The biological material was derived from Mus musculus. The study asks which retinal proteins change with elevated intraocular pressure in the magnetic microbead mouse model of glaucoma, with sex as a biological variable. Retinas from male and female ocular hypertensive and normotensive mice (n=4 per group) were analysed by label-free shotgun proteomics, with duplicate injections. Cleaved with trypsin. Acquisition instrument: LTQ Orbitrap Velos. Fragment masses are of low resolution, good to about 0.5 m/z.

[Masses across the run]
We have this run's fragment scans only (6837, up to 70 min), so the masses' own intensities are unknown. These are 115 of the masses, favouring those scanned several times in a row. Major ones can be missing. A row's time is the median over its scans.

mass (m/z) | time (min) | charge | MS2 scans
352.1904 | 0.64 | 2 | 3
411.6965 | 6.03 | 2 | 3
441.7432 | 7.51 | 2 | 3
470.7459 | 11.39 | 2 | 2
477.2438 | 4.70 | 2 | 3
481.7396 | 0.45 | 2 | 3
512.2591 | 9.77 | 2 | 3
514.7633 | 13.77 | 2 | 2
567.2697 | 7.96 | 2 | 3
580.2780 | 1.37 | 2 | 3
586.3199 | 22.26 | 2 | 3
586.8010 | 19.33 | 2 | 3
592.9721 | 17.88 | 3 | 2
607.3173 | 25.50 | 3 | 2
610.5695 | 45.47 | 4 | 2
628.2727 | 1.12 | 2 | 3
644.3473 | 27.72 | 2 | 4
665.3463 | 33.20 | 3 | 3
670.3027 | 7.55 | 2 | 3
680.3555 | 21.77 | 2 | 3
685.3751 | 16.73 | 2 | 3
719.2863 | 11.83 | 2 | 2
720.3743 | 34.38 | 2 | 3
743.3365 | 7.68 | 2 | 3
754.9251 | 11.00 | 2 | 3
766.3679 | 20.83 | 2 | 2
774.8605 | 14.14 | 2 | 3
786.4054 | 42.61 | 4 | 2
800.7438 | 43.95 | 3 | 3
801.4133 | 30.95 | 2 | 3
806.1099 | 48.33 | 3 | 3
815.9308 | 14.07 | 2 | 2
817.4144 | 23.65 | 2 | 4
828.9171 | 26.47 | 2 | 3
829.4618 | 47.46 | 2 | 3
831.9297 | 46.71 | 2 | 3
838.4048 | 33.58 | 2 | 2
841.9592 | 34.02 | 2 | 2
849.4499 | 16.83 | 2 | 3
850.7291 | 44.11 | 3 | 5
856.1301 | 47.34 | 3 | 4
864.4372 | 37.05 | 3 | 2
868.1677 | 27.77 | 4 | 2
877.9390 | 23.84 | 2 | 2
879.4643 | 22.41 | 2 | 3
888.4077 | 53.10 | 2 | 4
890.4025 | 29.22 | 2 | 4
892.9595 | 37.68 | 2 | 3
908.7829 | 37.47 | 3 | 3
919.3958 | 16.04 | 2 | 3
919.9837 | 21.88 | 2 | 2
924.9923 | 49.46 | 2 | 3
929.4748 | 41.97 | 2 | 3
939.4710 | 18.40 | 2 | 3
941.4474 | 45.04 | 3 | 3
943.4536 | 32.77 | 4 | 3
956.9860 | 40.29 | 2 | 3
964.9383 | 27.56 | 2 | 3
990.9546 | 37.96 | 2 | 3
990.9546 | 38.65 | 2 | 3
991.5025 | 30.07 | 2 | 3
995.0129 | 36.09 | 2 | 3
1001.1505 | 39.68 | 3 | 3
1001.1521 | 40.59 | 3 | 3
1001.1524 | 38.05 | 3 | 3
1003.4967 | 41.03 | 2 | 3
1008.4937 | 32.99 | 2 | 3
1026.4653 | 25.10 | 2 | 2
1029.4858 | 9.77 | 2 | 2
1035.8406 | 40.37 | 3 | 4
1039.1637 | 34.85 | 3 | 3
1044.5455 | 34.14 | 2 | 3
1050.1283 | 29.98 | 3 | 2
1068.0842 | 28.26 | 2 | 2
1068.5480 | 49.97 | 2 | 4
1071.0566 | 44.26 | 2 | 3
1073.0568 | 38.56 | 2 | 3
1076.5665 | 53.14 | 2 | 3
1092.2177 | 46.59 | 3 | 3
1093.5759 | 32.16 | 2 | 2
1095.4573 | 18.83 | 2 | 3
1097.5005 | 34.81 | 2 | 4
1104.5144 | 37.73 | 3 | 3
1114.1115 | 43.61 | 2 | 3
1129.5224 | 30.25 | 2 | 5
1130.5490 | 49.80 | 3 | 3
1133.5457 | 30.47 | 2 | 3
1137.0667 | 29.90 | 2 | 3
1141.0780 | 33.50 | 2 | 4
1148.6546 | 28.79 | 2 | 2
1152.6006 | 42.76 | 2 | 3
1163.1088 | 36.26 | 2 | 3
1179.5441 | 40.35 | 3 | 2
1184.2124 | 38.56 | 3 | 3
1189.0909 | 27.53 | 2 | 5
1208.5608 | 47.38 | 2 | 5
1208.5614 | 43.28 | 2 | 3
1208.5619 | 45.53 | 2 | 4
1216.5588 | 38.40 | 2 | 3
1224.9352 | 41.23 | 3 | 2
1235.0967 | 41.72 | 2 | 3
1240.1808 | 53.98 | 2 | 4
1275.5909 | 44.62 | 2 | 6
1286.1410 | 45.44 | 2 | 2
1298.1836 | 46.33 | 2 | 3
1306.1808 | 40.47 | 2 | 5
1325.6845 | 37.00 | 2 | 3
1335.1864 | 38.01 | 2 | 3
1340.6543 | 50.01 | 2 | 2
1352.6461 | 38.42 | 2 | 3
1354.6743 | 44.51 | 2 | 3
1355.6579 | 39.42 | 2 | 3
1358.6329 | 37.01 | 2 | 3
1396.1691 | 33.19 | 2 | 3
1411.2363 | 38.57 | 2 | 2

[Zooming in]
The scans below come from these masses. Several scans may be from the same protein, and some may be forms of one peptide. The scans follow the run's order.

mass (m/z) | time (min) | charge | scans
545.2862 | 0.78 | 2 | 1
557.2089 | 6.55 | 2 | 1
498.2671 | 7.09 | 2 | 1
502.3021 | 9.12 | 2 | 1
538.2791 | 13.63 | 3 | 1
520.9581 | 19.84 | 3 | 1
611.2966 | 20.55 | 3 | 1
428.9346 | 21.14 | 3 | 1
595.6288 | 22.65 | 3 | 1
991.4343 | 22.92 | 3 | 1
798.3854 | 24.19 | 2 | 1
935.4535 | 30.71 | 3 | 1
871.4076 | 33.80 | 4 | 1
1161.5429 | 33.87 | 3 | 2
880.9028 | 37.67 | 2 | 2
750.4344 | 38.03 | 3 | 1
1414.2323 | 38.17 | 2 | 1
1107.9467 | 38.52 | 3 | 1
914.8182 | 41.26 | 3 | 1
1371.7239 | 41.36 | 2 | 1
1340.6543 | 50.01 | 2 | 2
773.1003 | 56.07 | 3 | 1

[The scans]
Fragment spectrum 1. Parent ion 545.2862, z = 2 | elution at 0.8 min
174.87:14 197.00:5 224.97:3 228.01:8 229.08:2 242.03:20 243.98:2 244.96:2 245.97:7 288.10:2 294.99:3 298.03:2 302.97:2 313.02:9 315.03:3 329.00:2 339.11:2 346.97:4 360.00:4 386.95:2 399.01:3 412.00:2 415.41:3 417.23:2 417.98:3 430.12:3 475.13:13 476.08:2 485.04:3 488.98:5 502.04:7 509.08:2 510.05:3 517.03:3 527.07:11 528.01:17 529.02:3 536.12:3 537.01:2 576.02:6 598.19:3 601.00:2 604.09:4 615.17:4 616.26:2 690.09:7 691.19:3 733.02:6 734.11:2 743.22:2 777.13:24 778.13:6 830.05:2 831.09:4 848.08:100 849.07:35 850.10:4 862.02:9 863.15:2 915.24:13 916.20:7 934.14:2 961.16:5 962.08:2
Fragment matches:
* 174.87 = y1
* 346.97 = y3
* 417.98 = y4
* 475.13 = y5
* 576.02 = y6
* 690.09 = y7
* 777.13 = y8
* 848.08 = y9
* 242.03 = b2
* 313.02 = b3
* 615.17 = b6
* 743.22 = b8
* 915.24 = b10
* 329.00 = y3-H2O
* 224.97 = b2-NH3
* 294.99 = b3-H2O
* 598.19 = b6-NH3
* 536.12 = precursor-H2O(2+)
* 476.08 = y5 isotope
* 616.26 = b6 isotope
* 691.19 = y7 isotope
* 778.13 = y8 isotope
* 849.07 = y9 isotope
* 916.20 = b10 isotope
Candidate: IKASNTGAGDR (confident)
Protein: Phosducin (Pdc, Q9QW08)

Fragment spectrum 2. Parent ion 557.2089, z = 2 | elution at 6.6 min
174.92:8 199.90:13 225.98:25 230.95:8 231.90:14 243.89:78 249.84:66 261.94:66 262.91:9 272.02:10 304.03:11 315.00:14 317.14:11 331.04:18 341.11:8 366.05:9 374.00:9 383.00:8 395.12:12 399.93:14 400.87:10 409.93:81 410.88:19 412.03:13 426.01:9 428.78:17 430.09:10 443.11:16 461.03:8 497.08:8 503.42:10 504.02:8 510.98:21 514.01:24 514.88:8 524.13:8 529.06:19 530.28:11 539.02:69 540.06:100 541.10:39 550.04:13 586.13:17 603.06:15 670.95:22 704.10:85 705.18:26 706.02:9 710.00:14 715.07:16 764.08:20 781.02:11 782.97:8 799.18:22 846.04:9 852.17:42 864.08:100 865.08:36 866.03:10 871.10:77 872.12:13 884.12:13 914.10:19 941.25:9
Fragment matches:
* 249.84 = y2
* 409.93 = y3
* 510.98 = y4
* 670.95 = y5
* 799.18 = y6
* 399.93 = y6(2+)
* 914.10 = y7
* 199.90 = b3
* 315.00 = b4
* 443.11 = b5
* 603.06 = b6
* 704.10 = b7
* 864.08 = b8
* 231.90 = y2-H2O
* 426.01 = b5-NH3
* 586.13 = b6-NH3
* 846.04 = b8-H2O
* 410.88 = y3 isotope
* 705.18 = b7 isotope
* 865.08 = b8 isotope
Candidate: GAADKC(cam)TC(cam)C(cam)A (confident)
Protein: Metallothionein-1 (Mt1, P02802)

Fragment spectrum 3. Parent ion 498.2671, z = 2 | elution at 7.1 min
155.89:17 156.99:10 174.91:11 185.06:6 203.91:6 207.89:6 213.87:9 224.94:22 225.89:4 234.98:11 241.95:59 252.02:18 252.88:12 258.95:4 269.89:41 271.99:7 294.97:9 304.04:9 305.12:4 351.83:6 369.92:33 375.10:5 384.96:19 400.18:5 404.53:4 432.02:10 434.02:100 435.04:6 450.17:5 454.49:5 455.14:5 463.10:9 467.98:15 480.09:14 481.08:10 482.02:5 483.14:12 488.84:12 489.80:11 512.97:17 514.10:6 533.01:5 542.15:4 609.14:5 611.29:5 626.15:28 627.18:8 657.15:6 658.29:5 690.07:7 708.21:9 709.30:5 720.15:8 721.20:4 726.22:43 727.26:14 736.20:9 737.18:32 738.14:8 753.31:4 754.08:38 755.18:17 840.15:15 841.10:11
Fragment matches:
* 155.89 = y1
* 269.89 = y2
* 384.96 = y3
* 512.97 = y4
* 626.15 = y5
* 754.08 = y6
* 241.95 = b2
* 369.92 = b3
* 483.14 = b4
* 611.29 = b5
* 726.22 = b6
* 840.15 = b7
* 252.02 = y2-H2O
* 609.14 = y5-NH3
* 736.20 = y6-H2O
* 737.18 = y6-NH3
* 224.94 = b2-NH3
* 708.21 = b6-H2O
* 455.14 = a4
* 514.10 = y4 isotope
* 627.18 = y5 isotope
* 727.26 = b6 isotope
* 738.14 = y6-NH3 isotope
* 755.18 = y6 isotope
Candidate: IQQLKN(deam)NH (confident)
Protein: ATPase inhibitor, mitochondrial (Atp5if1, O35143)

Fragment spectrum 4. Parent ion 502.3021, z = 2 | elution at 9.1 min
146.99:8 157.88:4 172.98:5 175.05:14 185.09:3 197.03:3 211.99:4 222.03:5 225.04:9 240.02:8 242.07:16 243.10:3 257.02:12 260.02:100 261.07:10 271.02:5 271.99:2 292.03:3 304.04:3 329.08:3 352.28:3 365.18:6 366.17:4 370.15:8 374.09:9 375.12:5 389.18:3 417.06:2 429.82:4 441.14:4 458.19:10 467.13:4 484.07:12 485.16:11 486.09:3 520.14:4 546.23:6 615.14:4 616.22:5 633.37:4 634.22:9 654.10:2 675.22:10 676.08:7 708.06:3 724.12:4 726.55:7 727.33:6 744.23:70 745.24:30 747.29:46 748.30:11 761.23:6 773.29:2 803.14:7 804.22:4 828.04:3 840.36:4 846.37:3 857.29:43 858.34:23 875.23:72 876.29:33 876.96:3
Fragment matches:
* 146.99 = y1
* 260.02 = y2
* 389.18 = y3
* 520.14 = y4
* 634.22 = y5
* 747.29 = y6
* 374.09 = y6(2+)
* 875.23 = y7
* 257.02 = b2
* 370.15 = b3
* 484.07 = b4
* 615.14 = b5
* 744.23 = b6
* 857.29 = b7
* 242.07 = y2-H2O
* 616.22 = y5-H2O
* 240.02 = b2-NH3
* 467.13 = b4-NH3
* 840.36 = b7-NH3
* 745.24 = b6 isotope
* 748.30 = y6 isotope
* 876.29 = y7 isotope
Candidate: KKINMELK (fairly confident)
Protein: Acidic leucine-rich nuclear phosphoprotein 32 family member E (Anp32e, P97822) (or a close relative)

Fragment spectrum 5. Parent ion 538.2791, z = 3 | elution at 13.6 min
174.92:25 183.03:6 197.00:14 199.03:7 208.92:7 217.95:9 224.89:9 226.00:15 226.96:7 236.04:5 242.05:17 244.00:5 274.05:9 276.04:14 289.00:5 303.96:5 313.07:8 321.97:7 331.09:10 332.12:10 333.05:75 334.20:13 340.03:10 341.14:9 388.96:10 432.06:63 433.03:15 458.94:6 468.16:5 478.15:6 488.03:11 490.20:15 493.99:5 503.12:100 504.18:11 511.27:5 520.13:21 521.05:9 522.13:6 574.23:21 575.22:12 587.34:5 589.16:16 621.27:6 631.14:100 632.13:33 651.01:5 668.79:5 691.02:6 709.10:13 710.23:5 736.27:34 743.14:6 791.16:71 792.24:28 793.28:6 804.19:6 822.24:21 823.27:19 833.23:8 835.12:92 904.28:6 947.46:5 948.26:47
Fragment matches:
* 174.92 = y1
* 276.04 = y2
* 333.05 = y3
* 432.06 = y4
* 503.12 = y5
* 574.23 = y6
* 631.14 = y7
* 791.16 = y8
* 904.28 = y9
* 340.03 = b3
* 468.16 = b4
* 709.10 = b6
* 822.24 = b7
* 520.13 = b9(2+)
* 321.97 = b3-H2O
* 433.03 = y4 isotope
* 504.18 = y5 isotope
* 632.13 = y7 isotope
* 710.23 = b6 isotope
* 792.24 = y8 isotope
Candidate: DSHKQLLC(cam)GAAVGTR (confident)
Protein: Inosine-5'-monophosphate dehydrogenase 1 (Impdh1, P50096)

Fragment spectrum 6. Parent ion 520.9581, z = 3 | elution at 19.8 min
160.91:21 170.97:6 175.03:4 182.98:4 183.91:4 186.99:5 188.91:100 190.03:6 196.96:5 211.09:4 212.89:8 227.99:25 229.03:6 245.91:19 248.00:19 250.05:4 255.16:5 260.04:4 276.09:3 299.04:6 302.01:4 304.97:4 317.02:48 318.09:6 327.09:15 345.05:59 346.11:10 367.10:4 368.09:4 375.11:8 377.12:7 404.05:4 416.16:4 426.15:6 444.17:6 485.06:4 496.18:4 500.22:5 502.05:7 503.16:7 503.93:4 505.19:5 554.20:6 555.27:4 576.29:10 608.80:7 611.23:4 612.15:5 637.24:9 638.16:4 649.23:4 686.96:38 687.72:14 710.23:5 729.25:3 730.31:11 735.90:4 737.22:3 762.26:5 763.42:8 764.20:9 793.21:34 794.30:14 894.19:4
Fragment matches:
* 248.00 = y2
* 505.19 = y4
* 576.29 = y5
* 762.26 = y7
* 608.80 = y12(2+)
* 686.96 = y14(2+)
* 730.31 = y15(2+)
* 188.91 = b2
* 245.91 = b3
* 345.05 = b4
* 444.17 = b5
* 170.97 = b2-H2O
* 227.99 = b3-H2O
* 327.09 = b4-H2O
* 426.15 = b5-H2O
* 554.20 = b6-H2O
* 611.23 = b7-H2O
* 612.15 = b7-NH3
* 710.23 = b8-H2O
* 160.91 = a2
* 317.02 = a4
Candidate: TSGVVQGVASVAEKTK (confident)
Protein: Beta-synuclein (Sncb, Q91ZZ3)

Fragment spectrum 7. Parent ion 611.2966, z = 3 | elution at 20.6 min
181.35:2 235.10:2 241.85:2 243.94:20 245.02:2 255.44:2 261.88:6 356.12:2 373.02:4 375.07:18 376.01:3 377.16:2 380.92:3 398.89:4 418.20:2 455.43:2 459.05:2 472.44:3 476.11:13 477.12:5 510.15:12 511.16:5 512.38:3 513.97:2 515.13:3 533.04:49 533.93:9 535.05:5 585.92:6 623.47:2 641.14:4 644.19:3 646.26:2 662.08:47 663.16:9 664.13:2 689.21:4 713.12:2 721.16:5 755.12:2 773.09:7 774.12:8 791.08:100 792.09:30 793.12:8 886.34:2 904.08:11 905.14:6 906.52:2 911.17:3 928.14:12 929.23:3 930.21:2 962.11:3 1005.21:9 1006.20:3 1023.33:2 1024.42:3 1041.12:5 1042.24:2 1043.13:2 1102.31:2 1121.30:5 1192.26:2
Fragment matches:
* 243.94 = y2
* 375.07 = y3
* 476.11 = y4
* 533.04 = y5
* 662.08 = y6
* 791.08 = y7
* 904.08 = y8
* 1005.21 = y9
* 373.02 = b3
* 510.15 = b4
* 255.44 = b4(2+)
* 641.14 = b5
* 928.14 = b8
* 459.05 = y4-NH3
* 515.13 = y5-H2O
* 644.19 = y6-H2O
* 773.09 = y7-H2O
* 774.12 = y7-NH3
* 376.01 = y3 isotope
* 477.12 = y4 isotope
* 511.16 = b4 isotope
* 533.93 = y5 isotope
* 663.16 = y6 isotope
* 792.09 = y7 isotope
* 905.14 = y8 isotope
* 929.23 = b8 isotope
* 1006.20 = y9 isotope
Candidate: KLMHMADTIEEGTMPK (confident)
Protein: Guanine nucleotide-binding protein G(t) subunit alpha-1 (Gnat1, P20612)

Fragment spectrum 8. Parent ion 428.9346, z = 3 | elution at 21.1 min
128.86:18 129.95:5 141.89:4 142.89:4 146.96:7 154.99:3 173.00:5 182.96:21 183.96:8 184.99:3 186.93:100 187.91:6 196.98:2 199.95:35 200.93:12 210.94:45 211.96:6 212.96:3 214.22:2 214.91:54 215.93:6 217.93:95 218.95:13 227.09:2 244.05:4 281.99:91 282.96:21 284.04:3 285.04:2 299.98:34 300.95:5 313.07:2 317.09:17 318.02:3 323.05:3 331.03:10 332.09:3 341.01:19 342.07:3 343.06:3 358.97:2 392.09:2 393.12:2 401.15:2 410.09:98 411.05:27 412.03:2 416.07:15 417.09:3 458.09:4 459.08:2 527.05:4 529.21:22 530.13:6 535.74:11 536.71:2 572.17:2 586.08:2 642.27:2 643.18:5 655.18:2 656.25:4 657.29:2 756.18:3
Fragment matches:
* 146.96 = y1
* 317.09 = y3
* 416.07 = y4
* 529.21 = y5
* 642.27 = y6
* 535.74 = y10(2+)
* 214.91 = b2
* 458.09 = b4
* 643.18 = b6
* 186.93 = a2
* 417.09 = y4 isotope
* 530.13 = y5 isotope
Candidate: TIQDKGILVGIK (confident)
Protein: Fructose-bisphosphate aldolase C (Aldoc, P05063)

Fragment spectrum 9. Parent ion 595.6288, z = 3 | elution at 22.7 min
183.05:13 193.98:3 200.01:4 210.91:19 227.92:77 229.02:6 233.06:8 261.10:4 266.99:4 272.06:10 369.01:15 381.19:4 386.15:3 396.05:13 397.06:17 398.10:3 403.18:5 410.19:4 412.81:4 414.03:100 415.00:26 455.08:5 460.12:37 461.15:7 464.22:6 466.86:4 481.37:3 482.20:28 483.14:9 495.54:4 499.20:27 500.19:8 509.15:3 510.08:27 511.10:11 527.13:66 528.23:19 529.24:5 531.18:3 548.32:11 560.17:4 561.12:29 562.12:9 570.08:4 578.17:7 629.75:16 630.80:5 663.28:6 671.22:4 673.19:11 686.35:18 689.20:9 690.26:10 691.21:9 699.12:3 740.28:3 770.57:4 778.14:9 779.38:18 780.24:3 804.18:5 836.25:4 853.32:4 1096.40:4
Fragment matches:
* 460.12 = y4
* 561.12 = y5
* 689.20 = y6
* 804.18 = y7
* 548.32 = y9(2+)
* 629.75 = y10(2+)
* 686.35 = y11(2+)
* 779.38 = y12(2+)
* 227.92 = b2
* 414.03 = b3
* 527.13 = b4
* 690.26 = b5
* 853.32 = b6
* 1096.40 = b8
* 663.28 = b10(2+)
* 671.22 = y6-H2O
* 210.91 = b2-NH3
* 396.05 = b3-H2O
* 397.06 = b3-NH3
* 509.15 = b4-H2O
* 510.08 = b4-NH3
* 673.19 = b5-NH3
* 482.20 = b7-H2O(2+)
* 200.01 = a2
* 499.20 = a4
* 272.06 = y2-NH3 or y5-H2O(2+)
* 398.10 = b3-NH3 isotope
* 415.00 = b3 isotope
* 461.15 = y4 isotope
* 511.10 = b4-NH3 isotope
* 528.23 = b4 isotope
* 562.12 = y5 isotope
Candidate: LNWIYYKDQTGNNR (confident)
Protein: Retinoschisin (Rs1, Q9Z1L4)

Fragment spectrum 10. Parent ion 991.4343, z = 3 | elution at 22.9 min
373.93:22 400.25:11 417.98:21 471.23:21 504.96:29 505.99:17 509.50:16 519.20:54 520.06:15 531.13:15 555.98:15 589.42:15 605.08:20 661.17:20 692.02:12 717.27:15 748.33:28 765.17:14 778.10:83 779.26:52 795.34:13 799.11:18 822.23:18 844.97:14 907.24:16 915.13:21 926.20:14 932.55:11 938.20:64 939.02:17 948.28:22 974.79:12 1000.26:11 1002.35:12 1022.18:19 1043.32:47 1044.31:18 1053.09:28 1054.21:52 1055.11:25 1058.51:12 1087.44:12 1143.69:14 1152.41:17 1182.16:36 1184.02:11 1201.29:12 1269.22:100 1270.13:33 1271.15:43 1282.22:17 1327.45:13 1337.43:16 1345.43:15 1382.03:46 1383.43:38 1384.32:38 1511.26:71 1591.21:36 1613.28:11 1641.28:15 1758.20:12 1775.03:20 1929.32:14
Fragment matches:
* 417.98 = y3
* 531.13 = y4
* 938.20 = y7
* 1053.09 = y8
* 1182.16 = y9
* 1269.22 = y10
* 1511.26 = y12
* 822.23 = y13(2+)
* 1929.32 = y16
* 915.13 = b7
* 1043.32 = b8
* 778.10 = y6 or b6
* 939.02 = y7 isotope
* 1044.31 = b8 isotope
* 1270.13 = y10 isotope
Candidate: LYEKEDHKGVMMELSEDC(cam)SC(cam)IQDR (confident)
Protein: Gamma-crystallin C (Crygc, Q61597)

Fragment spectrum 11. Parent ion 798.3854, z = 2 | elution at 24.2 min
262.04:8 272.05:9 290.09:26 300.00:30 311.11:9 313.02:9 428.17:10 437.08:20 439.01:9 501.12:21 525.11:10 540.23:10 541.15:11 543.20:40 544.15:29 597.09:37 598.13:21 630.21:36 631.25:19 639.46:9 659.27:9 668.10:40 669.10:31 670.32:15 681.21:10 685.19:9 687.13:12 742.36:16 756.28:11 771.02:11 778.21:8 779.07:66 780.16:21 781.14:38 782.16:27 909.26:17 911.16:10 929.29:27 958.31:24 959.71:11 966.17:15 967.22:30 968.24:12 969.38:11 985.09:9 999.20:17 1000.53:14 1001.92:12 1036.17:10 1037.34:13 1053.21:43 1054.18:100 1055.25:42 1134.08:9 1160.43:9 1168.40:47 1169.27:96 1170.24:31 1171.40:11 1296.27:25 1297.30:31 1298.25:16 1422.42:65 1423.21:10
Fragment matches:
* 290.09 = y2
* 437.08 = y3
* 597.09 = y4
* 668.10 = y5
* 909.26 = y7
* 966.17 = y8
* 1053.21 = y9
* 1168.40 = y10
* 300.00 = b2
* 428.17 = b3
* 543.20 = b4
* 630.21 = b5
* 687.13 = b6
* 778.21 = y6-H2O
* 525.11 = b4-H2O
* 272.05 = a2
* 631.25 = b5 isotope
Candidate: LWKDSGIQAC(cam)FDR (confident)
Protein: Guanine nucleotide-binding protein G(t) subunit alpha-1 (Gnat1, P20612)

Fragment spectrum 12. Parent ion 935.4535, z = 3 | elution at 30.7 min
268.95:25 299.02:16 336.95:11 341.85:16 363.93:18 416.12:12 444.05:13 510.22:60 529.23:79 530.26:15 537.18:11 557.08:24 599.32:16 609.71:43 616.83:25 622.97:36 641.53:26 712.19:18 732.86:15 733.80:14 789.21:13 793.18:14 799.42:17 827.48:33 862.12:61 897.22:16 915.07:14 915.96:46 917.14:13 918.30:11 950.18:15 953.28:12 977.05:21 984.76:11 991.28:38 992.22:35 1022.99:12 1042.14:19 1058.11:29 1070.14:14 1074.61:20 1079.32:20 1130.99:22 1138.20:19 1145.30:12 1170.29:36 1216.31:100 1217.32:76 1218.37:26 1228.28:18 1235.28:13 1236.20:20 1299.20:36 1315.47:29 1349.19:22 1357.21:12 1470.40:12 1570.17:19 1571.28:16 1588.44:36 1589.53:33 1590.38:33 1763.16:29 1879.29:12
Fragment matches:
* 416.12 = y3
* 529.23 = y4
* 862.12 = y7
* 991.28 = y8
* 510.22 = b4
* 712.19 = b6
* 1170.29 = b10
* 1299.20 = b11
* 1588.44 = b14
* 1138.20 = b20(2+)
* 1315.47 = b23(2+)
* 622.97 = b5-H2O
* 1216.31 = y10 or y21(2+)
* 530.26 = y4 isotope
* 1589.53 = b14 isotope
Candidate: KLMHMADTIEEGTMPKEMSDIIQR (confident)
Protein: Guanine nucleotide-binding protein G(t) subunit alpha-1 (Gnat1, P20612)

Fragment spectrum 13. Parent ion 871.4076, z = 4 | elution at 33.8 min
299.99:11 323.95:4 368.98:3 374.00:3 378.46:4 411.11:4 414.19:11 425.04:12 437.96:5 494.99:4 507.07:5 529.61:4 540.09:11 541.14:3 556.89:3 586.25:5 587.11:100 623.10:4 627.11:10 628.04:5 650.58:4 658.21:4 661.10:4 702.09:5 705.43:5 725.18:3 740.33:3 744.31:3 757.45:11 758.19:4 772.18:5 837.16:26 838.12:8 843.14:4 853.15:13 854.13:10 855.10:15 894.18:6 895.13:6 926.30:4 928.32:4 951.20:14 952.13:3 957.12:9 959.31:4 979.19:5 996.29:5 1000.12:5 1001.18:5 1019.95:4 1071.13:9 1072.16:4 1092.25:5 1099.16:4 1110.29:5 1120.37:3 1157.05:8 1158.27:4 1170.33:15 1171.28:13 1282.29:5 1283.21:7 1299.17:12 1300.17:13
Fragment matches:
* 425.04 = y3
* 540.09 = y4
* 627.11 = y5
* 837.16 = y7
* 894.18 = y8
* 951.20 = y9
* 1092.25 = y20(2+)
* 1157.05 = y21(2+)
* 299.99 = b3
* 957.12 = b9
* 1071.13 = b10
* 1170.33 = b11
* 541.14 = y4 isotope
* 628.04 = y5 isotope
* 838.12 = y7 isotope
* 952.13 = y9 isotope
* 1072.16 = b10 isotope
* 1171.28 = b11 isotope
Candidate: SIVNN(deam)GHSFNVEFDDSQDNAVLKGGPLSDSYR (leaning)
Protein: Carbonic anhydrase 2 (Ca2, P00920), if the peptide is right

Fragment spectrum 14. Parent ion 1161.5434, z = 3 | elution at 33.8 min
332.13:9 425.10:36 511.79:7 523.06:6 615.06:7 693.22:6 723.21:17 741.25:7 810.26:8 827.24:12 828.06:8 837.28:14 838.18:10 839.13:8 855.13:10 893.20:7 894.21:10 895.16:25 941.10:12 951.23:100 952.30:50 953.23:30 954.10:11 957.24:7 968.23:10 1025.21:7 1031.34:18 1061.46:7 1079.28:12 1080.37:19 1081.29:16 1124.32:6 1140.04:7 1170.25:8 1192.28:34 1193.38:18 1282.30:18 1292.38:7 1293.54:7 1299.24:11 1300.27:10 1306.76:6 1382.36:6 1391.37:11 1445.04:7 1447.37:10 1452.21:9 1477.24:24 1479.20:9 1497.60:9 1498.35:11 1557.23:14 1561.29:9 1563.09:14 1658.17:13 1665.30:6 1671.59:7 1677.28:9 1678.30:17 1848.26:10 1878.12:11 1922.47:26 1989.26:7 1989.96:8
Fragment matches:
* 425.10 = y3
* 837.28 = y7
* 894.21 = y8
* 951.23 = y9
* 1079.28 = y10
* 1192.28 = y11
* 723.21 = b7
* 810.26 = b8
* 957.24 = b9
* 1170.25 = b11
* 1299.24 = b12
* 1561.29 = b14
* 523.06 = y4-NH3
* 1282.30 = b12-NH3
* 952.30 = y9 isotope
* 1193.38 = y11 isotope
* 1300.27 = b12 isotope
Candidate: SIVNN(deam)GHSFNVEFDDSQDNAVLKGGPLSDSYR (leaning); SIVN(deam)NGHSFNVEFDDSQDNAVLKGGPLSDSYR (doubtful)
The doubt is over which residue is modified.
Protein: Carbonic anhydrase 2 (Ca2, P00920)

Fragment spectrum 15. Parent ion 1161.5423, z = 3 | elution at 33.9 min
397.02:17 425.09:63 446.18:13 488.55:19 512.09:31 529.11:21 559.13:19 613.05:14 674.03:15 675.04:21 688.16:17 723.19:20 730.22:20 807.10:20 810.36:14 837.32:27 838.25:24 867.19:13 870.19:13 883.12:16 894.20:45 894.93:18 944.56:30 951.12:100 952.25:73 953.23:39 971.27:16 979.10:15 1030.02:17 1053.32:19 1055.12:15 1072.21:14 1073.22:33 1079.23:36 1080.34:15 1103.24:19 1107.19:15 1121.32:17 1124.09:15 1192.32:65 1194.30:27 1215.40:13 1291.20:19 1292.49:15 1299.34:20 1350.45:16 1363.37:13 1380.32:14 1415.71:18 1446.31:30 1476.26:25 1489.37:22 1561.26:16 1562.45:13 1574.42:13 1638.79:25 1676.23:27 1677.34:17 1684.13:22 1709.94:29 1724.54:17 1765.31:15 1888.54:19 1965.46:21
Fragment matches:
* 425.09 = y3
* 837.32 = y7
* 894.20 = y8
* 951.12 = y9
* 1079.23 = y10
* 1192.32 = y11
* 1380.32 = y25(2+)
* 529.11 = b5
* 723.19 = b7
* 1299.34 = b12
* 1446.31 = b13
* 1561.26 = b14
* 894.93 = y17-H2O(2+)
* 512.09 = b5-NH3
* 1053.32 = b10-H2O
* 952.25 = y9 isotope
* 1080.34 = y10 isotope
* 1562.45 = b14 isotope
Candidate: SIVNN(deam)GHSFNVEFDDSQDNAVLKGGPLSDSYR (leaning); SIVN(deam)NGHSFNVEFDDSQDNAVLKGGPLSDSYR (doubtful)
The doubt is over which residue is modified.
Protein: Carbonic anhydrase 2 (Ca2, P00920)

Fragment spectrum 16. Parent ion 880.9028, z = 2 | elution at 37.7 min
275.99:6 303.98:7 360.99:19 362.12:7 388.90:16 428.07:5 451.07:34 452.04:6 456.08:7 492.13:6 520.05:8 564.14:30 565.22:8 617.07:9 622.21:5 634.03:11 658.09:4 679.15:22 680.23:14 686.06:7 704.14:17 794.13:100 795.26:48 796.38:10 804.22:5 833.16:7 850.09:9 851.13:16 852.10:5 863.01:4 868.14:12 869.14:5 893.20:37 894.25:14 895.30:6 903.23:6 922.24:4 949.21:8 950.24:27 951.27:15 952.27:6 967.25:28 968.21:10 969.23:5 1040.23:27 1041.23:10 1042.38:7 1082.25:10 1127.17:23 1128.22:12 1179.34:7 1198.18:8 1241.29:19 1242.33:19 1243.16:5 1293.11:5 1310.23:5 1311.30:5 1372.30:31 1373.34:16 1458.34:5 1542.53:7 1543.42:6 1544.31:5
Fragment matches:
* 275.99 = y2
* 622.21 = b5
* 1372.30 = b12
* 492.13 = b4-NH3
* 893.20 = b7-H2O
* 950.24 = b8-H2O
* 894.25 = b7-H2O isotope
* 951.27 = b8-H2O isotope
* 1373.34 = b12 isotope
Candidate: GYKC(cam)LEC(cam)GDAFALEK (tentative)
Protein: Zinc finger protein 532 (Znf532, Q6NXK2), if the peptide is right

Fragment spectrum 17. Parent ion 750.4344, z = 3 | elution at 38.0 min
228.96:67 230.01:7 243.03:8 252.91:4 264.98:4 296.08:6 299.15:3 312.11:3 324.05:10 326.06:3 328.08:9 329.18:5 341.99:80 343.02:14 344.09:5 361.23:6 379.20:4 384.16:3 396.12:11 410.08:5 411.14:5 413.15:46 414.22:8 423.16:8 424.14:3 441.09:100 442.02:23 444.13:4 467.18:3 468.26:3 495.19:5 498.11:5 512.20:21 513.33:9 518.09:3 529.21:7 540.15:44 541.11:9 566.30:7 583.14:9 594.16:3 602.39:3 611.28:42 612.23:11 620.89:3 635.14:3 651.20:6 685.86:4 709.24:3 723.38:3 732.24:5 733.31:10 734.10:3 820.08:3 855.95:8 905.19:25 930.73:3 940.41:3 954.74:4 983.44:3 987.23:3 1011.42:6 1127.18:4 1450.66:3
Fragment matches:
* 529.21 = y4
* 905.19 = y17(2+)
* 228.96 = b2
* 341.99 = b3
* 441.09 = b4
* 540.15 = b5
* 611.28 = b6
* 324.05 = b3-H2O
* 423.16 = b4-H2O
* 566.30 = b12-H2O(2+)
* 413.15 = a4
* 583.14 = a6
* 512.20 = y4-NH3 or a5
* 442.02 = b4 isotope
* 541.11 = b5 isotope
* 612.23 = b6 isotope
Candidate: VELVVAPAGVTLKEANEILQR (fairly confident)
Protein: Inosine-5'-monophosphate dehydrogenase 1 (Impdh1, P50096)

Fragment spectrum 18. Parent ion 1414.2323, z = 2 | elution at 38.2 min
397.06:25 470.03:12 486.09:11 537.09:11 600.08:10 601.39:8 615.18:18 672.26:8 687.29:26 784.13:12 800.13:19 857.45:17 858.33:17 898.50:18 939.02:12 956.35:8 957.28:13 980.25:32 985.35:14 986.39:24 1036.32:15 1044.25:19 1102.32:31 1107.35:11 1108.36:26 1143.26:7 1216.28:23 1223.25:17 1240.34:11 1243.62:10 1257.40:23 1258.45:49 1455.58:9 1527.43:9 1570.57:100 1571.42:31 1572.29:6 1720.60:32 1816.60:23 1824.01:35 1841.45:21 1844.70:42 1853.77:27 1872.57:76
Fragment matches:
* 600.08 = y5
* 1107.35 = y9
* 1570.57 = y13
* 687.29 = b6
* 800.13 = b7
* 956.35 = b9
* 1257.40 = b12
* 1720.60 = b16
* 470.03 = y4-NH3
* 1853.77 = y16-H2O
* 1240.34 = b12-NH3
* 1455.58 = b14-NH3
* 857.45 = y7 or b8
* 986.39 = y17(2+) or b18(2+)
* 1571.42 = y13 isotope
Candidate: KLGC(cam)EVLGVSVDSQFTHLAWINTPR (fairly confident)
Protein: Peroxiredoxin-2 (Prdx2, Q61171)

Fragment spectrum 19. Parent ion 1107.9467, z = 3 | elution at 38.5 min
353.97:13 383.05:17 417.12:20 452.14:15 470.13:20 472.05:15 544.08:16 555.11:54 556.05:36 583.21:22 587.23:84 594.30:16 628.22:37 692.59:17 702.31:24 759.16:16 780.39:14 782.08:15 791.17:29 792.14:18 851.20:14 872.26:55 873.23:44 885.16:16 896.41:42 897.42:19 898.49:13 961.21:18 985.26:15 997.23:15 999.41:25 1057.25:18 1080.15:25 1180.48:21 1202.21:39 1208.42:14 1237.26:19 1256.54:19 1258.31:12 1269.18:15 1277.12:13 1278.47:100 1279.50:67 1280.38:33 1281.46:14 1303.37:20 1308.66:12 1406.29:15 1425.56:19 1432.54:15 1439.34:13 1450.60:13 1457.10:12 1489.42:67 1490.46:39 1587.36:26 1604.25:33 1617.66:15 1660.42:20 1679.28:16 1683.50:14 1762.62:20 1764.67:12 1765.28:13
Fragment matches:
* 417.12 = y3
* 587.23 = y5
* 702.31 = y6
* 872.26 = y8
* 1202.21 = y11
* 1303.37 = y12
* 1432.54 = y13
* 1489.42 = y14
* 1762.62 = y17
* 383.05 = b4
* 1278.47 = b13
* 780.39 = b8 or b16(2+)
* 1279.50 = b13 isotope
* 1490.46 = y14 isotope
Candidate: GILVGIKVDKGVVPLAGTDGETTTQGLDGLLER (fairly confident)
Protein: Fructose-bisphosphate aldolase C (Aldoc, P05063)

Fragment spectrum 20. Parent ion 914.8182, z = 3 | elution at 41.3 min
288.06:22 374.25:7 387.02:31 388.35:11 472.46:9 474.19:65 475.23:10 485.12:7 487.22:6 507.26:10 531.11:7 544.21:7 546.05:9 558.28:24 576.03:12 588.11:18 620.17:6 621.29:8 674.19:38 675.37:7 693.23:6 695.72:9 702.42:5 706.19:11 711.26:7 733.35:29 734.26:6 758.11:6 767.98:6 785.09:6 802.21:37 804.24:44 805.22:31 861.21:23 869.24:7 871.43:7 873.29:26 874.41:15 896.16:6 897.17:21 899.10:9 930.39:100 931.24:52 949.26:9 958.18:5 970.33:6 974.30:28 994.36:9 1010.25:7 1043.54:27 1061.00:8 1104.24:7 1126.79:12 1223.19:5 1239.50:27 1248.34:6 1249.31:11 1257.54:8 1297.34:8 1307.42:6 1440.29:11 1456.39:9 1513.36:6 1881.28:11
Fragment matches:
* 288.06 = y2
* 387.02 = y3
* 474.19 = y4
* 674.19 = y6
* 802.21 = y7
* 873.29 = y8
* 930.39 = y9
* 1043.54 = y10
* 1248.34 = y23(2+)
* 507.26 = b4
* 620.17 = b5
* 733.35 = b6
* 804.24 = b7
* 861.21 = b8
* 974.30 = b9
* 1239.50 = b11
* 1456.39 = b13
* 475.23 = y4 isotope
* 675.37 = y6 isotope
* 734.26 = b6 isotope
* 874.41 = y8 isotope
* 931.24 = y9 isotope
Candidate: FVPYLIAGIQHGC(cam)QDIGAQSLSVLR (confident)
Protein: Inosine-5'-monophosphate dehydrogenase 1 (Impdh1, P50096)

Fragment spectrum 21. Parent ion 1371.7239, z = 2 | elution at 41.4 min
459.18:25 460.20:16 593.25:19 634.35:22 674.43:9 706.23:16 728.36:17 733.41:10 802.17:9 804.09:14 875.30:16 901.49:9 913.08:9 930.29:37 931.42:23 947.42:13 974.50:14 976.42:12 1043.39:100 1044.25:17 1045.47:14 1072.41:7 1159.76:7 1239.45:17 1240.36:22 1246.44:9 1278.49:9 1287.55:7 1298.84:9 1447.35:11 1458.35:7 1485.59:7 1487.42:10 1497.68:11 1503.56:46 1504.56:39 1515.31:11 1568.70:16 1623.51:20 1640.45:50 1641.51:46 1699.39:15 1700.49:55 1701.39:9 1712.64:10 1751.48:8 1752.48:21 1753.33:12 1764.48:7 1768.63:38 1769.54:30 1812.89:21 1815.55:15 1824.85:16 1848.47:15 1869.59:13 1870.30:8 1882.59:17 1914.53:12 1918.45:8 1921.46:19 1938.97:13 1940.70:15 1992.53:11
The same neutral mass as scan 20, in a different charge state and at about the same time. Shared peaks include scan 20's b9, b11, y7, y9 and y10.
Fragment matches:
* 802.17 = y7
* 930.29 = y9
* 1043.39 = y10
* 1503.56 = y14
* 1640.45 = y15
* 1768.63 = y16
* 974.50 = b9
* 1239.45 = b11
* 1869.59 = b17
* 1940.70 = b18
* 1485.59 = y14-H2O
* 1623.51 = y15-NH3
* 1278.49 = b12-H2O
* 931.42 = y9 isotope
* 1044.25 = y10 isotope
* 1504.56 = y14 isotope
* 1641.51 = y15 isotope
* 1769.54 = y16 isotope
Candidate: FVPYLIAGIQHGC(cam)QDIGAQSLSVLR (fairly confident)
Protein: Inosine-5'-monophosphate dehydrogenase 1 (Impdh1, P50096)

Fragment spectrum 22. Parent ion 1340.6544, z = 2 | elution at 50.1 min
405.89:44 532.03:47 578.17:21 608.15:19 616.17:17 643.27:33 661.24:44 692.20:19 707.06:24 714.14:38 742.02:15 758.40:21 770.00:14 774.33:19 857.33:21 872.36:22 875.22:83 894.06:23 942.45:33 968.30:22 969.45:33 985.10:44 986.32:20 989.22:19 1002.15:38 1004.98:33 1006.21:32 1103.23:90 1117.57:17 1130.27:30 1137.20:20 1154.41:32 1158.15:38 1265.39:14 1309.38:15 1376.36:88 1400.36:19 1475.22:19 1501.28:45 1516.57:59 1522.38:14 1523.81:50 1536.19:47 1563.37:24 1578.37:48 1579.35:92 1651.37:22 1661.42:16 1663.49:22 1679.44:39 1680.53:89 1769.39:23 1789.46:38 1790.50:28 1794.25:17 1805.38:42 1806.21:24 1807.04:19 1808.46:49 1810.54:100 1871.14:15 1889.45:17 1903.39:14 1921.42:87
Fragment matches:
* 532.03 = y4
* 661.24 = y5
* 774.33 = y6
* 875.22 = y7
* 1117.57 = y9
* 1578.37 = y13
* 1679.44 = y14
* 1808.46 = y15
* 872.36 = b7
* 1563.37 = b13
* 1805.38 = b15
* 1661.42 = y14-H2O
* 1889.45 = b16-NH3
* 1806.21 = b15 isotope
Candidate: YGFVYELETGEQFLETIEKEQK (fairly confident)
Protein: Phosducin (Pdc, Q9QW08)

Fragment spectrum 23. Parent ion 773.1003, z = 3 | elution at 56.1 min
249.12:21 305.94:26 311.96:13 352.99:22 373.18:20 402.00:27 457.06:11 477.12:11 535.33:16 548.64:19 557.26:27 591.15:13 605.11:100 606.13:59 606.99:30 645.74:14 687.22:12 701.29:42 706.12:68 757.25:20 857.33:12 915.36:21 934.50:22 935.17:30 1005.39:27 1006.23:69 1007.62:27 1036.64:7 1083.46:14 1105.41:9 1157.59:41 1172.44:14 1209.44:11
Fragment matches:
* 305.94 = y2
* 605.11 = y5
* 706.12 = y6
* 934.50 = y8
* 1005.39 = y9
* 857.33 = b16(2+)
* 1006.23 = b19(2+)
* 402.00 = y3-NH3
* 535.33 = b5-H2O
Candidate: LKLTPVDYLLGVADLTGELMR (fairly confident)
Protein: Translin-associated protein X (Tsnax, Q9QZE7)

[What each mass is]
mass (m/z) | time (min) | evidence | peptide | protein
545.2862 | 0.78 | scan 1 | IKASNTGAGDR | Pdc
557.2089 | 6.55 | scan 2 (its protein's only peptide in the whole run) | GAADKC(cam)TC(cam)C(cam)A | Mt1 (rests on one peptide)
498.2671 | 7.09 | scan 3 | IQQLKN(deam)NH | Atp5if1
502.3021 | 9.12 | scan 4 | KKINMELK | Anp32e (or a close relative)
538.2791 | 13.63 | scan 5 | DSHKQLLC(cam)GAAVGTR | Impdh1
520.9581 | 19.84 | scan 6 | TSGVVQGVASVAEKTK | Sncb
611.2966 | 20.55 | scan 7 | KLMHMADTIEEGTMPK | Gnat1
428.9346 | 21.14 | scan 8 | TIQDKGILVGIK | Aldoc
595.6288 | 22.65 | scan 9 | LNWIYYKDQTGNNR | Rs1
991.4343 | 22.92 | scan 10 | LYEKEDHKGVMMELSEDC(cam)SC(cam)IQDR | Crygc
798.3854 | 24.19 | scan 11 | LWKDSGIQAC(cam)FDR | Gnat1
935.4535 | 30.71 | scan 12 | KLMHMADTIEEGTMPKEMSDIIQR | Gnat1
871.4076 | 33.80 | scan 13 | SIVNN(deam)GHSFNVEFDDSQDNAVLKGGPLSDSYR (uncertain) | Ca2, if the peptide is right
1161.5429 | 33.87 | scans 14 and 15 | SIVNN(deam)GHSFNVEFDDSQDNAVLKGGPLSDSYR (site uncertain) | Ca2
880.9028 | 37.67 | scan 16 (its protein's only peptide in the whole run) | GYKC(cam)LEC(cam)GDAFALEK (uncertain) | Znf532, if the peptide is right (rests on one peptide)
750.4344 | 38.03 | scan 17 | VELVVAPAGVTLKEANEILQR | Impdh1
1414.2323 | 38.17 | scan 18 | KLGC(cam)EVLGVSVDSQFTHLAWINTPR | Prdx2
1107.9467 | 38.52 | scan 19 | GILVGIKVDKGVVPLAGTDGETTTQGLDGLLER | Aldoc
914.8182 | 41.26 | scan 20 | FVPYLIAGIQHGC(cam)QDIGAQSLSVLR | Impdh1
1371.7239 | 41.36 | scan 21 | FVPYLIAGIQHGC(cam)QDIGAQSLSVLR | Impdh1
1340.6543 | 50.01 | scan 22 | YGFVYELETGEQFLETIEKEQK | Pdc
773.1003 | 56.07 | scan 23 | LKLTPVDYLLGVADLTGELMR | Tsnax

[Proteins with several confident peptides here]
- Scans 1 and 22: 2 peptides of Phosducin (Pdc, Q9QW08). These scans cover residues 109-130 and 168-178 of its 244 residues.
- Scans 5, 17, 20 and 21: 3 peptides of Inosine-5'-monophosphate dehydrogenase 1 (Impdh1, P50096). These scans cover residues 183-203, 239-253 and 456-480 of its 514 residues.
- Scans 7, 11 and 12: 3 peptides of Guanine nucleotide-binding protein G(t) subunit alpha-1 (Gnat1, P20612). These scans cover residues 102-138 of its 350 residues.
- Scans 8 and 19: 2 peptides of Fructose-bisphosphate aldolase C (Aldoc, P05063). These scans cover residues 97-134 of its 363 residues.